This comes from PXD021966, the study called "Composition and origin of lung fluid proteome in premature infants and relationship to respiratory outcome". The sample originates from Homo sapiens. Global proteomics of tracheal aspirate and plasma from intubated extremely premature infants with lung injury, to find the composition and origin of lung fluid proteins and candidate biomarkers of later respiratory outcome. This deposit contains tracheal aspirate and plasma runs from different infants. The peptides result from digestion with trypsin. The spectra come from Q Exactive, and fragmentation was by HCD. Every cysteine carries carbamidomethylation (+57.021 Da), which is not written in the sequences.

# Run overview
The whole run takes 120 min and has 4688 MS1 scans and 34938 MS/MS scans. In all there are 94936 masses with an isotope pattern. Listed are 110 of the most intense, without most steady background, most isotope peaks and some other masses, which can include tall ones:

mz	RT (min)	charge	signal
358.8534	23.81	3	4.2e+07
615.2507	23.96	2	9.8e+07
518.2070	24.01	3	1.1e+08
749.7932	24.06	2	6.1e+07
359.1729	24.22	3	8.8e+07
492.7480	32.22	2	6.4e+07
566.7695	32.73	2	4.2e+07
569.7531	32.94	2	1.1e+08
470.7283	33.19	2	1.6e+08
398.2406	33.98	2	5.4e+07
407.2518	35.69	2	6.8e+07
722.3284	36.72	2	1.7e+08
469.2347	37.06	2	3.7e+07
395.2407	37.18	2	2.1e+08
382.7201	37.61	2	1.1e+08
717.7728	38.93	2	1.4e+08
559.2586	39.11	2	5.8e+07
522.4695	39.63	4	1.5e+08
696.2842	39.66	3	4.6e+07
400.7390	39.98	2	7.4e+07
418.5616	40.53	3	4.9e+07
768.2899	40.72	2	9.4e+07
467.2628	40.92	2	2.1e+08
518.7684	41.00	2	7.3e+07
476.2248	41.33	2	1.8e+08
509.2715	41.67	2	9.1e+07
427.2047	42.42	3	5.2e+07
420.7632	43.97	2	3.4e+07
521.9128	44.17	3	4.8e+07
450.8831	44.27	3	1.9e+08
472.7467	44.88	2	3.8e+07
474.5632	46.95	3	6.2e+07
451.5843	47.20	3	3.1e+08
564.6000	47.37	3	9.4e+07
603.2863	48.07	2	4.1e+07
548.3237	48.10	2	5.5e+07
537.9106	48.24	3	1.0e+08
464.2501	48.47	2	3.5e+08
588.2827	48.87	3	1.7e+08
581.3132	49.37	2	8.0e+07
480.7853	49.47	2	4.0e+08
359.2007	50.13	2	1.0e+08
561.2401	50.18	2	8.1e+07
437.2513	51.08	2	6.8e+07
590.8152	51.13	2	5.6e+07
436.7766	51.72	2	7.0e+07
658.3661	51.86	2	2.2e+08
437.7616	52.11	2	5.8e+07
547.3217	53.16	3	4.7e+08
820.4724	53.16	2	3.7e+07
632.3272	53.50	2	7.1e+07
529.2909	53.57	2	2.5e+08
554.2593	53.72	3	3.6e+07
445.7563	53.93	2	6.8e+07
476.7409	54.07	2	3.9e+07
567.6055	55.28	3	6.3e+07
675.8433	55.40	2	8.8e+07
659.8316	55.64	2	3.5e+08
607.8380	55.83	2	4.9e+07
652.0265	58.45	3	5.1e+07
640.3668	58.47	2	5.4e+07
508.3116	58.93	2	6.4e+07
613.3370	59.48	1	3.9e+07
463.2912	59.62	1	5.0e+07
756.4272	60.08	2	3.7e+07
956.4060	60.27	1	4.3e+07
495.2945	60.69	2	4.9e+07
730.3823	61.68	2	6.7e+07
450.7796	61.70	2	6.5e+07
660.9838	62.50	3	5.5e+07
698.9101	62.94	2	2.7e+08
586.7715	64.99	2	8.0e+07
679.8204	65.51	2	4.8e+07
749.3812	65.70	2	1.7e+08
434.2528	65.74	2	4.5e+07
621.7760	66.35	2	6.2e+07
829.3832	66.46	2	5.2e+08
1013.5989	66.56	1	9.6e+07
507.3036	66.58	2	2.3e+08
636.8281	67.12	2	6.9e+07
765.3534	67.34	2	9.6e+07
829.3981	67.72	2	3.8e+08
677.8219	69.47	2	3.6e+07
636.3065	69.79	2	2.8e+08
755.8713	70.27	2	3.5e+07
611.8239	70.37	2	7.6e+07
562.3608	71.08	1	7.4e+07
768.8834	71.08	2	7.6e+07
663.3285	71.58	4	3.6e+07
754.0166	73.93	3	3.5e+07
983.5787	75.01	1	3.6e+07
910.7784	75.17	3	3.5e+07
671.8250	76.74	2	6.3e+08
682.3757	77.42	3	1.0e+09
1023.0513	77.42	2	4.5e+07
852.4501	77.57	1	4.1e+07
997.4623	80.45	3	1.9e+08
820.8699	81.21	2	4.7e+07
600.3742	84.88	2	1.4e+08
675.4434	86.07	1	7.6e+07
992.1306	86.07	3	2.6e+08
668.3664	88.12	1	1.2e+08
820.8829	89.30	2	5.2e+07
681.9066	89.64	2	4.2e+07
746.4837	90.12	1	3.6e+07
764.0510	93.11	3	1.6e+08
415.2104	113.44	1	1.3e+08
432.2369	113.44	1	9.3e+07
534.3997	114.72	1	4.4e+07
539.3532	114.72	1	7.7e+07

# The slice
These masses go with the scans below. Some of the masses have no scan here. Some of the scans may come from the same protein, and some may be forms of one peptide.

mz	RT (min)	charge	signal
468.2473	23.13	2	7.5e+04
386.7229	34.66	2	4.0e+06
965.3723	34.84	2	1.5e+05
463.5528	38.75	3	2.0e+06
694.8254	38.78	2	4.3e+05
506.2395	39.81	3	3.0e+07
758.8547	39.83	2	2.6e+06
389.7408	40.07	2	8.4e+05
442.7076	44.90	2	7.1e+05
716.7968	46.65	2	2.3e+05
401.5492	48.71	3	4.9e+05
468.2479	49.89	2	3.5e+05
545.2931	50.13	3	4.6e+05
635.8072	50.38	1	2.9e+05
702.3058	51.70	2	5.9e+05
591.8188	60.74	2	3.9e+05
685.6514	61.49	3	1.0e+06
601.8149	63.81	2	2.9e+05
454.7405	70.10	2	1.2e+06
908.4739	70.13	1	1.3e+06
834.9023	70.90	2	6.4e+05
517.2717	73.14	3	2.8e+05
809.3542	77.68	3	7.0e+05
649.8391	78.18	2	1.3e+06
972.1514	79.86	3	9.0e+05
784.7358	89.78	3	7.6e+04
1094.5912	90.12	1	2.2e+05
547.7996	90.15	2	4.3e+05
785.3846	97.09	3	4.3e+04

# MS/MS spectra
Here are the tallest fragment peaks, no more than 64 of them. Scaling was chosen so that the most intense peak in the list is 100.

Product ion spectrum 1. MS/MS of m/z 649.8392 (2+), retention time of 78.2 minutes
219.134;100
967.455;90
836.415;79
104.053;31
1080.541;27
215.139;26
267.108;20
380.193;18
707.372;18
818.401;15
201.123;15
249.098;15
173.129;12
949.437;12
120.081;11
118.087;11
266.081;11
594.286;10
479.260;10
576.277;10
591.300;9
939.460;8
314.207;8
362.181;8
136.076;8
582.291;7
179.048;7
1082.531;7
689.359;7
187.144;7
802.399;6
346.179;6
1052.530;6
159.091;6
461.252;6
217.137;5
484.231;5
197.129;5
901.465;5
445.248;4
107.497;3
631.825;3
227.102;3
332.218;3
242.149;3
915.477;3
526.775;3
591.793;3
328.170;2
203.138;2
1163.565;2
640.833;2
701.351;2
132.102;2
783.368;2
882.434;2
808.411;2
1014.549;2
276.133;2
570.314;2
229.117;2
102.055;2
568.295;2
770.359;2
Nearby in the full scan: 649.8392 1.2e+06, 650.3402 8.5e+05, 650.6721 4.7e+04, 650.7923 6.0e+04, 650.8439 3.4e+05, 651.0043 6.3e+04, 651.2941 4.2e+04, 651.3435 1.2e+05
Peaks accounted for: [(118.09, "y1"), (219.13, "y2"), (332.22, "y3"), (267.11, "b2"), (380.19, "b3"), (479.26, "b4"), (594.29, "b5"), (707.37, "b6"), (836.42, "b7"), (967.46, "b8"), (484.23, "b8++"), (1080.54, "b9"), (591.30, "b10++"), (201.12, "y2-H2O"), (314.21, "y3-H2O"), (445.25, "y4-H2O"), (802.40, "y7-H2O"), (901.47, "y8-H2O"), (1014.55, "y9-H2O"), (249.10, "b2-H2O"), (362.18, "b3-H2O"), (461.25, "b4-H2O"), (576.28, "b5-H2O"), (689.36, "b6-H2O"), (818.40, "b7-H2O"), (949.44, "b8-H2O"), (1163.57, "b10-H2O"), (582.29, "b10-H2O++"), (102.06, "a1"), (939.46, "a8"), (640.83, "p-H2O++"), (187.14, "int(LT-CO)"), (197.13, "int(LT-H2O)"), (215.14, "int(LT)"), (229.12, "int(DL)"), (328.17, "int(MLT-H2O)"), (346.18, "int(MLT)"), (104.05, "imm(M)")]
Sequences that fit:
  EHIVDLEMLTV - secure, 99%
Protein: EGF-containing fibulin-like extracellular matrix protein 1 (EFEMP1, Q12805)

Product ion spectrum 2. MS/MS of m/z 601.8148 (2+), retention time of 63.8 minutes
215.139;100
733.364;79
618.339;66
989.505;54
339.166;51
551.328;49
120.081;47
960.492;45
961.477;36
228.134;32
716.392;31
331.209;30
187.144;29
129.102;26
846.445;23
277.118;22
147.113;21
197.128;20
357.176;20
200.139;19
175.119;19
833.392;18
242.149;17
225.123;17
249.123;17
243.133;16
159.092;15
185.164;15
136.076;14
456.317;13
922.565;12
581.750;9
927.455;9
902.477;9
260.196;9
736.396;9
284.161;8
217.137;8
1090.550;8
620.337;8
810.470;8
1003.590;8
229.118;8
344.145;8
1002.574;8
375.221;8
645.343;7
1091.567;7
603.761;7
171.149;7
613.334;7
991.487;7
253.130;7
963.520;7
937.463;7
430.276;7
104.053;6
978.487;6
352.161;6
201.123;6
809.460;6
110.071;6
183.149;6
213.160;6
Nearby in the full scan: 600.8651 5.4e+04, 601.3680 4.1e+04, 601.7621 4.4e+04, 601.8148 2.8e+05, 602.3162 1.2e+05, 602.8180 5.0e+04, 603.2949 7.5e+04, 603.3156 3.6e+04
Peaks accounted for: [(175.12, "y1"), (331.21, "y3"), (430.28, "y4"), (618.34, "y6"), (733.36, "y7"), (846.45, "y8"), (960.49, "y9"), (243.13, "b2"), (357.18, "b3"), (225.12, "b2-H2O"), (339.17, "b3-H2O"), (215.14, "a2"), (104.05, "imm(M)")]
Sequences that fit:
  EINLDGMVGVR - secure, 99%
Protein: UPF0764 protein C16orf89 (C16orf89, Q6UX73)

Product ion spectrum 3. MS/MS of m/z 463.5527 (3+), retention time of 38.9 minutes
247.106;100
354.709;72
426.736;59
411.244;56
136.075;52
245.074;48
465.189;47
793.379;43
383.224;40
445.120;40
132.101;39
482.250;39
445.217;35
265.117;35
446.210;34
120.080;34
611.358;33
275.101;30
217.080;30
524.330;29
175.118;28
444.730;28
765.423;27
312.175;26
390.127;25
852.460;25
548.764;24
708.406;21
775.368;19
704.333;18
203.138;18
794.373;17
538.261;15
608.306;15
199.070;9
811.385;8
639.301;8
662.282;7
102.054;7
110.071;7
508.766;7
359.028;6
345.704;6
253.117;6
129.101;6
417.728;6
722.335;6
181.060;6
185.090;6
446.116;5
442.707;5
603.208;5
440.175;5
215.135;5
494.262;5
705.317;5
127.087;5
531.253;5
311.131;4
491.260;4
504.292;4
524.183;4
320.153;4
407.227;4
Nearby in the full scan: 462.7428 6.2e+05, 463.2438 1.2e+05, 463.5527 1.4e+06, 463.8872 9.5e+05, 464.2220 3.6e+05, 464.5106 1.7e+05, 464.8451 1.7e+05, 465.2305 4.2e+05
Peaks accounted for: [(175.12, "y1"), (312.18, "y2"), (411.24, "y3"), (524.33, "y4"), (611.36, "y5"), (708.41, "y6"), (354.71, "y6++"), (765.42, "y7"), (383.22, "y7++"), (852.46, "y8"), (426.74, "y8++"), (491.26, "y9++"), (548.76, "y10++"), (345.70, "y6-H2O++"), (417.73, "y8-H2O++"), (482.25, "y9-H2O++"), (275.10, "b2-H2O"), (390.13, "b3-H2O"), (102.05, "a1"), (265.12, "a2"), (185.09, "int(PS)"), (199.07, "int(ES-H2O)"), (217.08, "int(ES)"), (245.07, "int(DE)"), (110.07, "imm(H)"), (136.08, "imm(Y)")]
Sequences that fit:
  EYDESGPSIVHR - secure, 99%
Protein: Actin, cytoplasmic 1 (ACTB, P60709) (or a close relative)

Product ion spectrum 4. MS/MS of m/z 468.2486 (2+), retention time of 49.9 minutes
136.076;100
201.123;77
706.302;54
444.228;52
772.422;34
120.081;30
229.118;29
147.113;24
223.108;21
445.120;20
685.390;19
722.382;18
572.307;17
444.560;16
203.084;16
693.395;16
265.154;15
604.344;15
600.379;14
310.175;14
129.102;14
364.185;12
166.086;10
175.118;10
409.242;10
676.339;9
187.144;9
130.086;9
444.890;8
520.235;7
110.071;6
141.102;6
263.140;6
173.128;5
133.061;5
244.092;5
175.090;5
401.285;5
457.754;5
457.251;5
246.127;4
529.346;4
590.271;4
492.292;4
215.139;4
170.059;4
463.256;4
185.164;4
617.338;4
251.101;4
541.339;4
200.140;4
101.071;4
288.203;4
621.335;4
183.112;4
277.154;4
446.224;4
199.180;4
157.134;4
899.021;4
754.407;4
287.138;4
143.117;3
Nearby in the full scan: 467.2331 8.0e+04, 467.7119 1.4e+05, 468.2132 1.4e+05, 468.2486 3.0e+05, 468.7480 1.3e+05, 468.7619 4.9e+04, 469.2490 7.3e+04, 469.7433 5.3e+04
Peaks accounted for: [(147.11, "y1"), (310.18, "y2"), (409.24, "y3"), (572.31, "y4"), (685.39, "y5"), (772.42, "y6"), (251.10, "b2"), (364.19, "b3"), (129.10, "y1-H2O"), (130.09, "y1-NH3"), (754.41, "y6-H2O"), (223.11, "a2"), (463.26, "int(SIYV)"), (136.08, "imm(Y)")]
Sequences that fit:
  YSIYVYK - secure, 99%
Protein: Histone H2B type 3-B (H2BC26, Q8N257) (or a close relative)

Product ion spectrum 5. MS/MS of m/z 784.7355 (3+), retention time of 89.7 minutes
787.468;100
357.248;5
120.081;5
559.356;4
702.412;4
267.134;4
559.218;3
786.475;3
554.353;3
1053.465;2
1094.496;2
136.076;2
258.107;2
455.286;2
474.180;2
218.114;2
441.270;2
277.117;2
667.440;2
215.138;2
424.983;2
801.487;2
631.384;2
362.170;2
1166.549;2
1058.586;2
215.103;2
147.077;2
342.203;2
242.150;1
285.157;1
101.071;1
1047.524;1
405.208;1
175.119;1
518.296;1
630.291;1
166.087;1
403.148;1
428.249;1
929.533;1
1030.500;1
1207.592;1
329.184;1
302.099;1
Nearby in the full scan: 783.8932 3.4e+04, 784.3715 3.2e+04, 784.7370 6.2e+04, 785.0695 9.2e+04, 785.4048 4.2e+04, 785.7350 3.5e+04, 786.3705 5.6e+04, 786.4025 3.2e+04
Peaks accounted for: [(175.12, "y1"), (405.21, "y3"), (518.30, "y4"), (631.38, "y5"), (702.41, "y6"), (801.49, "y7"), (929.53, "y8"), (1058.59, "y9"), (285.16, "b3"), (1053.47, "b9"), (1166.55, "b10"), (101.07, "imm(Q)")]
Sequences that fit:
  NAVLEHMEELQEQVALLTER - probable, 90%
Protein: Isoform 2 of Formin-like protein 1 (FMNL1, O95466-2) (or a close relative)

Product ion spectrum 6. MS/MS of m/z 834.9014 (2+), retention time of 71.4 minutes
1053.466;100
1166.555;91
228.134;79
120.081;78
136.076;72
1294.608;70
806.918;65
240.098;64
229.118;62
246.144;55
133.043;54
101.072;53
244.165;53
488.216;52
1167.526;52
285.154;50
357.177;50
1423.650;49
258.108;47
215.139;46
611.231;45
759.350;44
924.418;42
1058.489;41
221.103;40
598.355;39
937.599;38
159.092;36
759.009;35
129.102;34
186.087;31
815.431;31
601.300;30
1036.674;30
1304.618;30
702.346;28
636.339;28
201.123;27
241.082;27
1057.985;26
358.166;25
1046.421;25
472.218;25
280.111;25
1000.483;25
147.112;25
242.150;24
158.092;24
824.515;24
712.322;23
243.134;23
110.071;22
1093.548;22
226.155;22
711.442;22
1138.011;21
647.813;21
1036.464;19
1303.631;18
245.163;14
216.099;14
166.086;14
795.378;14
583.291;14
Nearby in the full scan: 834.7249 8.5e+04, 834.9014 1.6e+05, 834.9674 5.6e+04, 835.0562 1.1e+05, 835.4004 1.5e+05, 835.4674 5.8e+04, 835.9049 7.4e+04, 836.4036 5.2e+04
Relative to scan 5, the neutral mass is about 683.40 Da lighter. Recurring here: scan 5's b3, b9 and b10.
Peaks accounted for: [(246.14, "y2"), (186.09, "b2"), (285.15, "b3"), (795.38, "b7"), (924.42, "b8"), (1053.47, "b9"), (1166.56, "b10"), (1294.61, "b11"), (647.81, "b11++"), (1423.65, "b12"), (712.32, "b12++"), (228.13, "y2-H2O"), (229.12, "y2-NH3"), (357.18, "y3-H2O"), (358.17, "y3-NH3"), (158.09, "a2"), (101.07, "imm(Q)"), (110.07, "imm(H)")]
Sequences that fit:
  NAVLEHMEELQEQV - secure, 99%
Protein: Isoform 2 of Formin-like protein 1 (FMNL1, O95466-2) (or a close relative)

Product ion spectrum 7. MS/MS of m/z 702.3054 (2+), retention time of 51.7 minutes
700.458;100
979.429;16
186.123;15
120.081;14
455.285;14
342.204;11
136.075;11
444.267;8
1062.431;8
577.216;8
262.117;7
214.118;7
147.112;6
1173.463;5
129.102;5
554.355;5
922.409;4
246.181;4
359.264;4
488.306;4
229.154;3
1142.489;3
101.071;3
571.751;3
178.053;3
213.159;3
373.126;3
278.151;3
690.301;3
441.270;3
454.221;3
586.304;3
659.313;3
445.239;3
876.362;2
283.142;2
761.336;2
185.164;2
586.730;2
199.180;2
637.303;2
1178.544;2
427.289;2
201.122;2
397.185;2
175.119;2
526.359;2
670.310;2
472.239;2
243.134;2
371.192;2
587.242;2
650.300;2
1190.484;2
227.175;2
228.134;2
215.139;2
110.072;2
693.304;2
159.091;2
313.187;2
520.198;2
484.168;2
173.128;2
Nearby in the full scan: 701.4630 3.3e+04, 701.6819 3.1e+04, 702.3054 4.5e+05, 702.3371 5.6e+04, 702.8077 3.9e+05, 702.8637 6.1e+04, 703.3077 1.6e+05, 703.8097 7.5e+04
Peaks accounted for: [(147.11, "y1"), (278.15, "y2"), (922.41, "y8"), (979.43, "y9"), (1142.49, "y10"), (571.75, "y10++"), (262.12, "b3"), (129.10, "y1-H2O"), (693.30, "p-H2O++"), (120.08, "imm(F)"), (136.08, "imm(Y)")]
Sequences that fit:
  GGFYGGCNEALMK - favoured, 80%
Protein: Dipeptidyl peptidase 1 (CTSC, P53634), if the peptide is right

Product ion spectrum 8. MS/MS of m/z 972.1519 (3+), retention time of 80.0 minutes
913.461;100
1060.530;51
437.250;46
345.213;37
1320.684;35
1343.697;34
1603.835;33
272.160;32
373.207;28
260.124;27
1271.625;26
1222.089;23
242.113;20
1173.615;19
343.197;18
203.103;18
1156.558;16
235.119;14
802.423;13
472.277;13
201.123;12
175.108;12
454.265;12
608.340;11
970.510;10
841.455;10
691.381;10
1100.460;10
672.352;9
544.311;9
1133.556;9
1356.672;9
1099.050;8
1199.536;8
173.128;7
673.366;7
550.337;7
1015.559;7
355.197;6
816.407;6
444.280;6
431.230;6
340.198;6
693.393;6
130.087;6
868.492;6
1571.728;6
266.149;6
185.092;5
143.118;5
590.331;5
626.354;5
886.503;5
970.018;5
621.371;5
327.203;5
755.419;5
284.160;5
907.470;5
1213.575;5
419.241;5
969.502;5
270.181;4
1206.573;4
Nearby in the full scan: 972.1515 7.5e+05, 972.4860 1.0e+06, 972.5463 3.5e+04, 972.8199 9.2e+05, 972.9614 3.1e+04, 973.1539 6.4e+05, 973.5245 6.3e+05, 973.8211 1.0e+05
Peaks accounted for: [(340.20, "y3"), (437.25, "y4"), (550.34, "y5"), (621.37, "y6"), (841.46, "y8"), (1133.56, "y10"), (1343.70, "y12"), (672.35, "y12++"), (969.50, "y18++"), (1099.05, "y21++"), (1156.56, "y22++"), (1222.09, "y23++"), (1271.63, "y24++"), (203.10, "b2"), (260.12, "b3"), (373.21, "b4"), (472.28, "b5"), (1571.73, "b16"), (419.24, "y4-H2O"), (185.09, "b2-H2O"), (242.11, "b3-H2O"), (355.20, "b4-H2O"), (454.27, "b5-H2O"), (175.11, "a2"), (345.21, "a4"), (444.28, "a5"), (173.13, "int(VT-CO)"), (201.12, "int(VT)"), (235.12, "int(PH)"), (270.18, "int(GIV)"), (272.16, "int(TGI)")]
Sequences that fit:
  TTGIVMDSGDGVTHTVPIYEGYALPHAI - secure, 99%
Protein: Actin, cytoplasmic 1 (ACTB, P60709) (or a close relative)

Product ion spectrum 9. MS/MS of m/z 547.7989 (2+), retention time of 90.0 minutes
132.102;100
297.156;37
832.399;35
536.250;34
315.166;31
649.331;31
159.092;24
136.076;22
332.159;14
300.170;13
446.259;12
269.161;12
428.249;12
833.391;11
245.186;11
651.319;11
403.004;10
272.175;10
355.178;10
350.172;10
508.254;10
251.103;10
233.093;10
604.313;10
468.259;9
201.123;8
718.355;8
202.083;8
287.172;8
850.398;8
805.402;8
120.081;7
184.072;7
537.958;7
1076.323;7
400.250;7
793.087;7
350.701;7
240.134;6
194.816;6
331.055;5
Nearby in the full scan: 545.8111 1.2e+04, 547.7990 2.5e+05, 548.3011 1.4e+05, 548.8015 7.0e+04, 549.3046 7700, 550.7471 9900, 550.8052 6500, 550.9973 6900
Peaks accounted for: [(132.10, "y1"), (245.19, "y2"), (446.26, "y5"), (251.10, "b2"), (350.17, "b3"), (536.25, "b4"), (649.33, "b5"), (850.40, "b8"), (428.25, "y5-H2O"), (233.09, "b2-H2O"), (332.16, "b3-H2O"), (832.40, "b8-H2O"), (508.25, "a4"), (184.07, "int(GGS-H2O)"), (201.12, "int(SI)"), (202.08, "int(GGS)"), (272.18, "int(WI-CO)"), (300.17, "int(WI)"), (315.17, "int(IGGS)"), (136.08, "imm(Y)"), (159.09, "imm(W)")]
Sequences that fit:
  YSVWIGGSIL - secure, 99%
Protein: Actin, cytoplasmic 1 (ACTB, P60709) (or a close relative)

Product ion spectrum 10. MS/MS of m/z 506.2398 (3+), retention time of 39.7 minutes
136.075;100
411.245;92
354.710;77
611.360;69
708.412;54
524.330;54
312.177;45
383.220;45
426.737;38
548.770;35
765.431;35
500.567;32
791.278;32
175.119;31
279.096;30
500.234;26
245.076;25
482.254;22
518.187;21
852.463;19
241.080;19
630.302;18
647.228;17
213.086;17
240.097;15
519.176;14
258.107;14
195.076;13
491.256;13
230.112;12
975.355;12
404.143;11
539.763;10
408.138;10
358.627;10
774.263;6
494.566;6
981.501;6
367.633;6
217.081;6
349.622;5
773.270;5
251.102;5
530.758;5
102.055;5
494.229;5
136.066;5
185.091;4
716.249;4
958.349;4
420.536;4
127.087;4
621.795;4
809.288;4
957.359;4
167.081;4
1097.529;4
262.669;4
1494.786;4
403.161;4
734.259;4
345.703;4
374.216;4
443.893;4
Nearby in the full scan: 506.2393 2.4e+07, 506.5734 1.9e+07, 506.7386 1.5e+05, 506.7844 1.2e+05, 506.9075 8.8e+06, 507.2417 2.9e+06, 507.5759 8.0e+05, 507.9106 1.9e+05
Compared with scan 3, the neutral mass is about 128.06 Da heavier. Recurring here: scan 3's y6, y6++, y7, y7++, y8, y8++, y9++ and y10++.
Peaks accounted for: [(175.12, "y1"), (312.18, "y2"), (411.25, "y3"), (524.33, "y4"), (262.67, "y4++"), (611.36, "y5"), (708.41, "y6"), (354.71, "y6++"), (765.43, "y7"), (383.22, "y7++"), (852.46, "y8"), (426.74, "y8++"), (981.50, "y9"), (491.26, "y9++"), (548.77, "y10++"), (630.30, "y11++"), (420.54, "y11+++"), (258.11, "b2"), (809.29, "b7"), (345.70, "y6-H2O++"), (374.22, "y7-H2O++"), (482.25, "y9-H2O++"), (539.76, "y10-H2O++"), (621.80, "y11-NH3++"), (240.10, "b2-H2O"), (241.08, "b2-NH3"), (403.16, "b3-H2O"), (404.14, "b3-NH3"), (518.19, "b4-H2O"), (519.18, "b4-NH3"), (647.23, "b5-H2O"), (734.26, "b6-H2O"), (791.28, "b7-H2O"), (975.36, "b9-H2O"), (230.11, "a2"), (500.23, "p-H2O+++"), (500.57, "p-NH3+++"), (167.08, "int(PS-H2O)"), (185.09, "int(PS)"), (217.08, "int(ES)"), (245.08, "int(DE)"), (251.10, "int(YD-CO)"), (279.10, "int(YD)"), (408.14, "int(EYD)"), (102.06, "imm(E)"), (136.08, "imm(Y)")]
Sequences that fit:
  QEYDESGPSIVHR - secure, 99%
Protein: Actin, cytoplasmic 1 (ACTB, P60709) (or a close relative)

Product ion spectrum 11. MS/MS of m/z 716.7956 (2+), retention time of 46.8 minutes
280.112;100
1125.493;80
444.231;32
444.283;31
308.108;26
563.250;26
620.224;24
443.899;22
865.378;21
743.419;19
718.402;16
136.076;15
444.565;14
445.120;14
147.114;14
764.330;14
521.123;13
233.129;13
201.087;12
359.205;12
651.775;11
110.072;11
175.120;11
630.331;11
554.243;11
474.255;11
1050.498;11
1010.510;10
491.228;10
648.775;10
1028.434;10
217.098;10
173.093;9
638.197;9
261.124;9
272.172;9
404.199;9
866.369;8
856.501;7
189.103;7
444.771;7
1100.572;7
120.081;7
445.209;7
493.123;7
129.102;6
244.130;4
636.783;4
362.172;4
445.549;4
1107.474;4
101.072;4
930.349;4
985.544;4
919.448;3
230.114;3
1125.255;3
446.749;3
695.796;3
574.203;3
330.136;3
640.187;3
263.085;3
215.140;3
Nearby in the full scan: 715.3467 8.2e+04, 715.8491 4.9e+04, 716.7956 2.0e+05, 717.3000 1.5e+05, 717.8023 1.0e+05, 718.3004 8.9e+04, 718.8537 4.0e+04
Peaks accounted for: [(147.11, "y1"), (404.20, "y3"), (491.23, "y4"), (764.33, "y7"), (865.38, "y8"), (1028.43, "y9"), (1125.49, "y10"), (563.25, "y10++"), (636.78, "y11++"), (308.11, "b2"), (129.10, "y1-H2O"), (1107.47, "y10-H2O"), (554.24, "y10-H2O++"), (280.11, "a2"), (233.13, "int(PY-CO)"), (261.12, "int(PY)"), (362.17, "int(PYT)"), (120.08, "imm(F)"), (136.08, "imm(Y)")]
Sequences that fit:
  CFPYTGTDSPCK - secure, 99%
Protein: Dipeptidyl peptidase 1 (CTSC, P53634)

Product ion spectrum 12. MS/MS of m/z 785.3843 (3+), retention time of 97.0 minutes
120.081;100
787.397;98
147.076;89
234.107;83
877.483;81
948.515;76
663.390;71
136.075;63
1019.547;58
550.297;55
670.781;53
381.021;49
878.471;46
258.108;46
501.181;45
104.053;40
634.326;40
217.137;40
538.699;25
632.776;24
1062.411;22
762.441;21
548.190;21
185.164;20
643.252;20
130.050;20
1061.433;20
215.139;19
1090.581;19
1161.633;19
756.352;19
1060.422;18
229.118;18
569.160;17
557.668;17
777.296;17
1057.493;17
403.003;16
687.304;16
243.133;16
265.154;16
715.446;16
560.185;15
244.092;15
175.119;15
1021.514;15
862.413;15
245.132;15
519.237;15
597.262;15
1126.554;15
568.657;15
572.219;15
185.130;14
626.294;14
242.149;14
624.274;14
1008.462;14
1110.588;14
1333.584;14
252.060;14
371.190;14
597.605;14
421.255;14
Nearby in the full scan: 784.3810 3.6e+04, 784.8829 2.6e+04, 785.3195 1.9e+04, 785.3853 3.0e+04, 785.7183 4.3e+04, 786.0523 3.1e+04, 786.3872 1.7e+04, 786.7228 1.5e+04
Peaks accounted for: [(175.12, "y1"), (421.26, "y3"), (550.30, "y4"), (663.39, "y5"), (762.44, "y6"), (877.48, "y7"), (948.52, "y8"), (1019.55, "y9"), (1090.58, "y10"), (1161.63, "y11"), (245.13, "b2"), (634.33, "b5"), (217.14, "a2"), (258.11, "int(AAD)"), (104.05, "imm(M)"), (120.08, "imm(F)")]
Sequences that fit:
  LMEFLSDNNEAAAADVLEFVR - secure, 99%
Protein: Coatomer subunit beta (COPB1, P53618)

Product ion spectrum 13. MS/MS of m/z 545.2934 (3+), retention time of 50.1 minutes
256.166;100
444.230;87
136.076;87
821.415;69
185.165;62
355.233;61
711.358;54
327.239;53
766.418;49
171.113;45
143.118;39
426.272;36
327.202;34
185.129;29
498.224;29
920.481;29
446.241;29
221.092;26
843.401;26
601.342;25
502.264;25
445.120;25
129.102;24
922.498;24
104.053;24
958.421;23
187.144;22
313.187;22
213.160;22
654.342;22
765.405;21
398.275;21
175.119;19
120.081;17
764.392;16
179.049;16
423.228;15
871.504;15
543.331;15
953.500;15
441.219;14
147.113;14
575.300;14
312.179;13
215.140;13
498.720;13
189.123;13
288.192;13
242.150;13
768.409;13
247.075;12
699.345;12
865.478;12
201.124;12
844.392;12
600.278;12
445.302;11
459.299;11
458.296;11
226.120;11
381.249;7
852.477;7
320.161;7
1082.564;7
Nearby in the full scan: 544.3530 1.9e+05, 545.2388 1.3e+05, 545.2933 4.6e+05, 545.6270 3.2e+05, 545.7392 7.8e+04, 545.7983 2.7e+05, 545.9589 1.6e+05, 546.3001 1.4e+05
Peaks accounted for: [(175.12, "y1"), (312.18, "y2"), (441.22, "y3"), (852.48, "y7"), (953.50, "y8"), (1082.56, "y9"), (654.34, "y11++"), (711.36, "y13++"), (213.16, "b2"), (327.20, "b4"), (764.39, "b8-H2O"), (821.42, "b9-H2O"), (185.17, "a2"), (355.23, "int(QLL)")]
Sequences that fit:
  VLGGPQETGQLLEHR - secure, 99%
Protein: Aldehyde dehydrogenase family 3 member B1 (ALDH3B1, P43353)

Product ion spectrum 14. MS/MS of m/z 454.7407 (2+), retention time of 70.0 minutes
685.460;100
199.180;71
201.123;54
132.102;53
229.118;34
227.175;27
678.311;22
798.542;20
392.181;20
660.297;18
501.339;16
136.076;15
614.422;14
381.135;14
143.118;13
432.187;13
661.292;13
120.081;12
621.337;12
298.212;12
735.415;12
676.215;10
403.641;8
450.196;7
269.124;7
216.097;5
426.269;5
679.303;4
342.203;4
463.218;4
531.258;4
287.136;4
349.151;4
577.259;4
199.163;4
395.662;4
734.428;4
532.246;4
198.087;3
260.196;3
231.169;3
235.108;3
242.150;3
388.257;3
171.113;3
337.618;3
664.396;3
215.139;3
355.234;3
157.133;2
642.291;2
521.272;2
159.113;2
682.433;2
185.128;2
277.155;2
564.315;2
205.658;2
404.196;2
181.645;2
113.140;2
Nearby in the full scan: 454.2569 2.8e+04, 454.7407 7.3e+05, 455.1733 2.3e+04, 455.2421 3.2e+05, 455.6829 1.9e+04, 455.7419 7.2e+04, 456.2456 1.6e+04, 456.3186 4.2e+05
Peaks accounted for: [(132.10, "y1"), (231.17, "y2"), (229.12, "b2"), (392.18, "b3"), (463.22, "b4"), (577.26, "b5"), (678.31, "b6"), (660.30, "b6-H2O"), (201.12, "a2"), (269.12, "int(ANT-H2O)"), (287.14, "int(ANT)"), (349.15, "int(YAN)"), (450.20, "int(YANT)"), (136.08, "imm(Y)")]
Sequences that fit:
  DLYANTVL - secure, 98%
Protein: Actin, cytoplasmic 1 (ACTB, P60709) (or a close relative)

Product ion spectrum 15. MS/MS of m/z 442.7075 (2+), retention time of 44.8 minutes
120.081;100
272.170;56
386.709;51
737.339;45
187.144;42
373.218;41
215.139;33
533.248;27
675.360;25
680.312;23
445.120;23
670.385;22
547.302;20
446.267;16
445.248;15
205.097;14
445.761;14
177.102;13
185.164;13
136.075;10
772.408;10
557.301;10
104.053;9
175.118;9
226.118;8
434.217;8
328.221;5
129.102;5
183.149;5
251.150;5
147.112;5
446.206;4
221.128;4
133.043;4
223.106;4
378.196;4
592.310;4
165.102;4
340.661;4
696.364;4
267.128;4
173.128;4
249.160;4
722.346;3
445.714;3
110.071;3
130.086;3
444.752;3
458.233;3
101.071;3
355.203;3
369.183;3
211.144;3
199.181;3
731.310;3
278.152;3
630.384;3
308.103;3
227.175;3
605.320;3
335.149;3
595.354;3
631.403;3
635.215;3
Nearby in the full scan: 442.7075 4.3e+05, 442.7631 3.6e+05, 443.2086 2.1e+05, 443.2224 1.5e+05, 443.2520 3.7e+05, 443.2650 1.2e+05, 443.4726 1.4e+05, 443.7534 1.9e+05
Peaks accounted for: [(175.12, "y1"), (373.22, "y3"), (533.25, "y4"), (267.13, "y4++"), (680.31, "y5"), (340.66, "y5++"), (737.34, "y6"), (205.10, "b2"), (177.10, "a2"), (120.08, "imm(F)"), (133.04, "imm(C(cam))")]
Sequences that fit:
  FGFCPTR - secure, 98%
Protein: Matrix metalloproteinase-9 (MMP9, P14780)

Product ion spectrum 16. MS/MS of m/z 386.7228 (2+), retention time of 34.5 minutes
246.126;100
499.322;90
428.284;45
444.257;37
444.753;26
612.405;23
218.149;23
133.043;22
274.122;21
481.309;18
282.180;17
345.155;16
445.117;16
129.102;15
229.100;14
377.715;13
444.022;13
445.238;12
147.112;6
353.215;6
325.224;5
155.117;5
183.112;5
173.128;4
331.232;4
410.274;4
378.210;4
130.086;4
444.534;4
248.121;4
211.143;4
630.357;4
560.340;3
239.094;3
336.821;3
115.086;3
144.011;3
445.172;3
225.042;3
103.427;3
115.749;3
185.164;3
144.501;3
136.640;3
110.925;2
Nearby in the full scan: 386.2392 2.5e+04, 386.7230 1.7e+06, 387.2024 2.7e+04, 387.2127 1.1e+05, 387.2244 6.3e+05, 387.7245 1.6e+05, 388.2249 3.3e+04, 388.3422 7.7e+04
Peaks accounted for: [(147.11, "y1"), (331.23, "y3"), (428.28, "y4"), (499.32, "y5"), (274.12, "b3"), (345.16, "b4"), (129.10, "y1-H2O"), (130.09, "y1-NH3"), (410.27, "y4-H2O"), (246.13, "a3"), (377.72, "p-H2O++"), (378.21, "p-NH3++"), (282.18, "int(PAL)"), (353.22, "int(APAL)")]
Sequences that fit:
  MAAAPALK - outside chance, 30%
  SAWPLAK - outside chance, 25%
The fragments do not clearly separate these candidates.
Protein: Alpha-mannosidase 2C1 (MAN2C1, Q9NTJ4), if the peptide is right

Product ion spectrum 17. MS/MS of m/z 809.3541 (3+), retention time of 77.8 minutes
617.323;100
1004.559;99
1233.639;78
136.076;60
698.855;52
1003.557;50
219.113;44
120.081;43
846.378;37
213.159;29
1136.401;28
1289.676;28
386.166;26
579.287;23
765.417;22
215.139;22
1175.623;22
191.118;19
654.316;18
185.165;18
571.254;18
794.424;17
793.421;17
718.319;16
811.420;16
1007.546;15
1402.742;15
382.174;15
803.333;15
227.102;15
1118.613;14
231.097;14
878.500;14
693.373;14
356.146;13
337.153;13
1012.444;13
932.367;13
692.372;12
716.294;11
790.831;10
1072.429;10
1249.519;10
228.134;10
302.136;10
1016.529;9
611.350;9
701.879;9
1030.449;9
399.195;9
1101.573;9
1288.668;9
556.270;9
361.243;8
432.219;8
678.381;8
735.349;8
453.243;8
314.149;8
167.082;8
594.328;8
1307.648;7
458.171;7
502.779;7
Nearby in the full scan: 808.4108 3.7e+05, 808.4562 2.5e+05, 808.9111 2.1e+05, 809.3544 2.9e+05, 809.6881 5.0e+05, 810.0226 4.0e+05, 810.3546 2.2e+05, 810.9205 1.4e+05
Peaks accounted for: [(386.17, "y3"), (556.27, "y5"), (716.29, "y6"), (803.33, "y7"), (932.37, "y8"), (1249.52, "y11"), (790.83, "y14++"), (458.17, "b4"), (571.25, "b5"), (718.32, "b6"), (846.38, "b7"), (1030.45, "b9"), (231.10, "y2-H2O"), (1072.43, "y10-CH4SO"), (1012.44, "b9-H2O"), (120.08, "imm(F)")]
Sequences that fit:
  CPEALFQPSFLGM[+15.9949]ESCGIHET - secure, 99%
Protein: Actin, cytoplasmic 1 (ACTB, P60709) (or a close relative)

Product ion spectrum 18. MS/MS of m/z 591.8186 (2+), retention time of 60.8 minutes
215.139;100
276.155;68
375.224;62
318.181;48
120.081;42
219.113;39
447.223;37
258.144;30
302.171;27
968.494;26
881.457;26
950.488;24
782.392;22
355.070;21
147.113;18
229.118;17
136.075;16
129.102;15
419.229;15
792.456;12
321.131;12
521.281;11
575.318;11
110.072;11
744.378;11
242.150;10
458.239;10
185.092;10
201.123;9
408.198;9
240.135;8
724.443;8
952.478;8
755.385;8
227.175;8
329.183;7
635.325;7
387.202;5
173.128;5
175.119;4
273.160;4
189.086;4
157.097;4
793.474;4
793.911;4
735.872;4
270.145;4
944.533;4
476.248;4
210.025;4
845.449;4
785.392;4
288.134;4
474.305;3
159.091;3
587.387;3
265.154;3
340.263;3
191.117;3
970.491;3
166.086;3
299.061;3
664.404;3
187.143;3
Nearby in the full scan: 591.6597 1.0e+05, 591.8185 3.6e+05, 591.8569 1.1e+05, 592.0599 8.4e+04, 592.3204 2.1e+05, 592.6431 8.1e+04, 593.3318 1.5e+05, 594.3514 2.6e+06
Peaks accounted for: [(215.14, "y2"), (302.17, "y3"), (408.20, "b4"), (521.28, "b5"), (635.33, "b6"), (782.39, "b7"), (881.46, "b8"), (968.49, "b9"), (952.48, "y9-NH3"), (950.49, "b9-H2O"), (110.07, "imm(H)"), (120.08, "imm(F)")]
Sequences that fit:
  NVHGINFVSPV - secure, 99%
Protein: Dipeptidyl peptidase 1 (CTSC, P53634)

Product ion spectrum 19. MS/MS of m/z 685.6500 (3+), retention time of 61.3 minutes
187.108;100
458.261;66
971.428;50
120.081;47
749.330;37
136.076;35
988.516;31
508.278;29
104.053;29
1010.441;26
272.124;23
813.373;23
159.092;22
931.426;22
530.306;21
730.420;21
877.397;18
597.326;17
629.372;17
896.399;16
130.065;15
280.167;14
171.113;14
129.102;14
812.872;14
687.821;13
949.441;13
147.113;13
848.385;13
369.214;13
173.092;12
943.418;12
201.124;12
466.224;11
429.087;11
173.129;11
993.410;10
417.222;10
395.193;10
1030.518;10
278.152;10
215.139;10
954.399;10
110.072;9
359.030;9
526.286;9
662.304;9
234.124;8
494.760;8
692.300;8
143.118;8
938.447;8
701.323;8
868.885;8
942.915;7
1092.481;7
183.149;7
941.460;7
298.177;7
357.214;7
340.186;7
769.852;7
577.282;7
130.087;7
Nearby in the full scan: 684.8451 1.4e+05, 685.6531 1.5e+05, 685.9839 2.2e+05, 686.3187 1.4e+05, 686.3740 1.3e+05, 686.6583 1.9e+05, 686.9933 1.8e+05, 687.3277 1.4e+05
Peaks accounted for: [(147.11, "y1"), (278.15, "y2"), (812.87, "y14++"), (877.40, "y15++"), (942.92, "y16++"), (971.43, "y17++"), (171.11, "b2"), (129.10, "y1-H2O"), (130.09, "y1-NH3"), (868.89, "y15-NH3++"), (143.12, "a2"), (104.05, "imm(M)"), (110.07, "imm(H)"), (120.08, "imm(F)"), (813.37, "y14++ 13C"), (943.42, "y16++ 13C")]
Sequences that fit:
  LGMESCGIHETTFNSIMK - probable, 90%
Protein: Actin, cytoplasmic 1 (ACTB, P60709) (or a close relative)

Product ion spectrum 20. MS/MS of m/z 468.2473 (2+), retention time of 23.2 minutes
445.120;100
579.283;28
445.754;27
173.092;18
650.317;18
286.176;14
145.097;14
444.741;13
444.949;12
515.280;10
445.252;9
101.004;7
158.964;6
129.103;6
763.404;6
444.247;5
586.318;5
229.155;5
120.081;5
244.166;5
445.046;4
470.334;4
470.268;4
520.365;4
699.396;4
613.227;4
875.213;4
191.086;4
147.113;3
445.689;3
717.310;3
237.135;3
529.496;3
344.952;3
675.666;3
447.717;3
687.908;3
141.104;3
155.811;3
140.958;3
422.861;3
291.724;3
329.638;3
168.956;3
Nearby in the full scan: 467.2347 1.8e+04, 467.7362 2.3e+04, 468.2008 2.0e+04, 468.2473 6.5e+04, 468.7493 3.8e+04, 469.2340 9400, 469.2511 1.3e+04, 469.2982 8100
Peaks accounted for: [(147.11, "y1"), (579.28, "y5"), (650.32, "y6"), (763.40, "y7"), (173.09, "b2"), (286.18, "b3"), (129.10, "y1-H2O"), (515.28, "y5-CH4SO"), (586.32, "y6-CH4SO"), (145.10, "a2")]
Sequences that fit:
  TALAPSTM[+15.9949]K - probable, 95%
Protein: Actin, cytoplasmic 1 (ACTB, P60709) (or a close relative)

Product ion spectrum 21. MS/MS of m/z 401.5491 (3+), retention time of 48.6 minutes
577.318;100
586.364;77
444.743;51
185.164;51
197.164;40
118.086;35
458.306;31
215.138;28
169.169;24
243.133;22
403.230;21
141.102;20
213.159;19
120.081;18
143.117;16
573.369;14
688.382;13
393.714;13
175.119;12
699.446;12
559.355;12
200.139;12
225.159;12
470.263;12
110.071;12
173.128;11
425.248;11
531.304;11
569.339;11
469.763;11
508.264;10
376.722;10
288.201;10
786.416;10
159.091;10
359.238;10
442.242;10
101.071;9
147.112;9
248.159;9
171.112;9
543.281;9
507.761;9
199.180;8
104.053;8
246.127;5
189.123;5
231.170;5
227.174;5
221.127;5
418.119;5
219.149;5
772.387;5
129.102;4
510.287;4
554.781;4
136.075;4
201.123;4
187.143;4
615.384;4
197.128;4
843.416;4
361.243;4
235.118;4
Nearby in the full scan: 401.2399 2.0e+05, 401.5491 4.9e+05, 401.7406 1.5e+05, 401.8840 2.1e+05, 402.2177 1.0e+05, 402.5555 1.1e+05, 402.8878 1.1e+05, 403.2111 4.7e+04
Peaks accounted for: [(118.09, "y1"), (189.12, "y2"), (243.13, "b2"), (786.42, "b7"), (393.71, "b7++"), (442.24, "b8++"), (507.76, "b9++"), (543.28, "b10++"), (171.11, "y2-H2O"), (215.14, "a2"), (104.05, "imm(M)"), (110.07, "imm(H)"), (508.26, "b9++ 13C")]
Sequences that fit:
  LELVHHGPMAV - favoured, 65%
Protein: Dipeptidyl peptidase 1 (CTSC, P53634), if the peptide is right

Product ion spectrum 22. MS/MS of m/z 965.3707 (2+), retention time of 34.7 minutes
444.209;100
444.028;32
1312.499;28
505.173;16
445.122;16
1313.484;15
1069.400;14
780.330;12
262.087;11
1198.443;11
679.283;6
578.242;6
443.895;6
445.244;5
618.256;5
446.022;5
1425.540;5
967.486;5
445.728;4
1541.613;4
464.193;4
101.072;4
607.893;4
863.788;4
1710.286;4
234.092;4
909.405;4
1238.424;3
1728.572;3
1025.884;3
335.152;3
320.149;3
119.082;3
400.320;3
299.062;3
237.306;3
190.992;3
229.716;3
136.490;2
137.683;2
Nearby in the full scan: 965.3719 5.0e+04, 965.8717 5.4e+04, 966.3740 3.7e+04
Peaks accounted for: [(335.15, "y2"), (464.19, "y3"), (578.24, "y4"), (679.28, "y5"), (780.33, "y6"), (1069.40, "y8"), (1198.44, "y9"), (1312.50, "y10"), (262.09, "b2"), (505.17, "b4"), (618.26, "b5"), (234.09, "a2"), (101.07, "imm(Q)")]
Sequences that fit:
  TCQDINECETTNECR - secure, 99%
Protein: EGF-containing fibulin-like extracellular matrix protein 1 (EFEMP1, Q12805)

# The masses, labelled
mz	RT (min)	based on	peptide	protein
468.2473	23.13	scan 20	TALAPSTM[+15.9949]K	ACTB (or a close relative)
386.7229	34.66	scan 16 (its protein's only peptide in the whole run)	MAAAPALK (only a guess)	MAN2C1, if the peptide is right (rests on one peptide)
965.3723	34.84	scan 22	TCQDINECETTNECR	EFEMP1
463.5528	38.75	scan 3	EYDESGPSIVHR	ACTB (or a close relative)
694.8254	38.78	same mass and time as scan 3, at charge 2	EYDESGPSIVHR	ACTB (or a close relative)
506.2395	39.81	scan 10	QEYDESGPSIVHR	ACTB (or a close relative)
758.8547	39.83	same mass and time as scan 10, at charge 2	QEYDESGPSIVHR	ACTB (or a close relative)
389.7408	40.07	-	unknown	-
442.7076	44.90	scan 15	FGFCPTR	MMP9
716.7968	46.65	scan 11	CFPYTGTDSPCK	CTSC
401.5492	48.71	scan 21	LELVHHGPMAV (uncertain)	CTSC, if the peptide is right
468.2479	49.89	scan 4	YSIYVYK	H2BC26 (or a close relative)
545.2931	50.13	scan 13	VLGGPQETGQLLEHR	ALDH3B1
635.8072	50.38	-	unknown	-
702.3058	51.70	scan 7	GGFYGGCNEALMK (uncertain)	CTSC, if the peptide is right
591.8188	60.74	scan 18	NVHGINFVSPV	CTSC
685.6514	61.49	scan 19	LGMESCGIHETTFNSIMK	ACTB (or a close relative)
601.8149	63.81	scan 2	EINLDGMVGVR	C16orf89
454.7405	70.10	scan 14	DLYANTVL	ACTB (or a close relative)
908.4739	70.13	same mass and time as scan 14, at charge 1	DLYANTVL	ACTB (or a close relative)
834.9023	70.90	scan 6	NAVLEHMEELQEQV	FMNL1 (or a close relative)
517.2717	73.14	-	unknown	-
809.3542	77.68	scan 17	CPEALFQPSFLGM[+15.9949]ESCGIHET	ACTB (or a close relative)
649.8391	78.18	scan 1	EHIVDLEMLTV	EFEMP1
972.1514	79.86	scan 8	TTGIVMDSGDGVTHTVPIYEGYALPHAI	ACTB (or a close relative)
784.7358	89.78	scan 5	NAVLEHMEELQEQVALLTER	FMNL1 (or a close relative)
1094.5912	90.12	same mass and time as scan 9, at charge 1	YSVWIGGSIL	ACTB (or a close relative)
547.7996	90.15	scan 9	YSVWIGGSIL	ACTB (or a close relative)
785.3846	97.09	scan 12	LMEFLSDNNEAAAADVLEFVR	COPB1

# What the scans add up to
- Scans 1 and 22: 2 peptides of EGF-containing fibulin-like extracellular matrix protein 1 (EFEMP1, Q12805). These scans cover residues 331-345 and 460-470 of its 493 residues.
- Scans 3, 8, 9, 10, 14, 17, 19 and 20: 8 peptides of Actin, cytoplasmic 1 (ACTB, P60709). These scans cover residues 148-175, 257-284, 292-299, 318-326, 337-346 and 360-372 of its 375 residues. Each could also come from a close relative.
- Scans 5 and 6: 2 peptides of Isoform 2 of Formin-like protein 1 (FMNL1, O95466-2). These scans cover residues 395-414 of its 1104 residues. Each could also come from a close relative.
- Scans 11 and 18: 2 peptides of Dipeptidyl peptidase 1 (CTSC, P53634). These scans cover residues 239-249 and 321-332 of its 463 residues. Scans 7 and 21 may belong here too.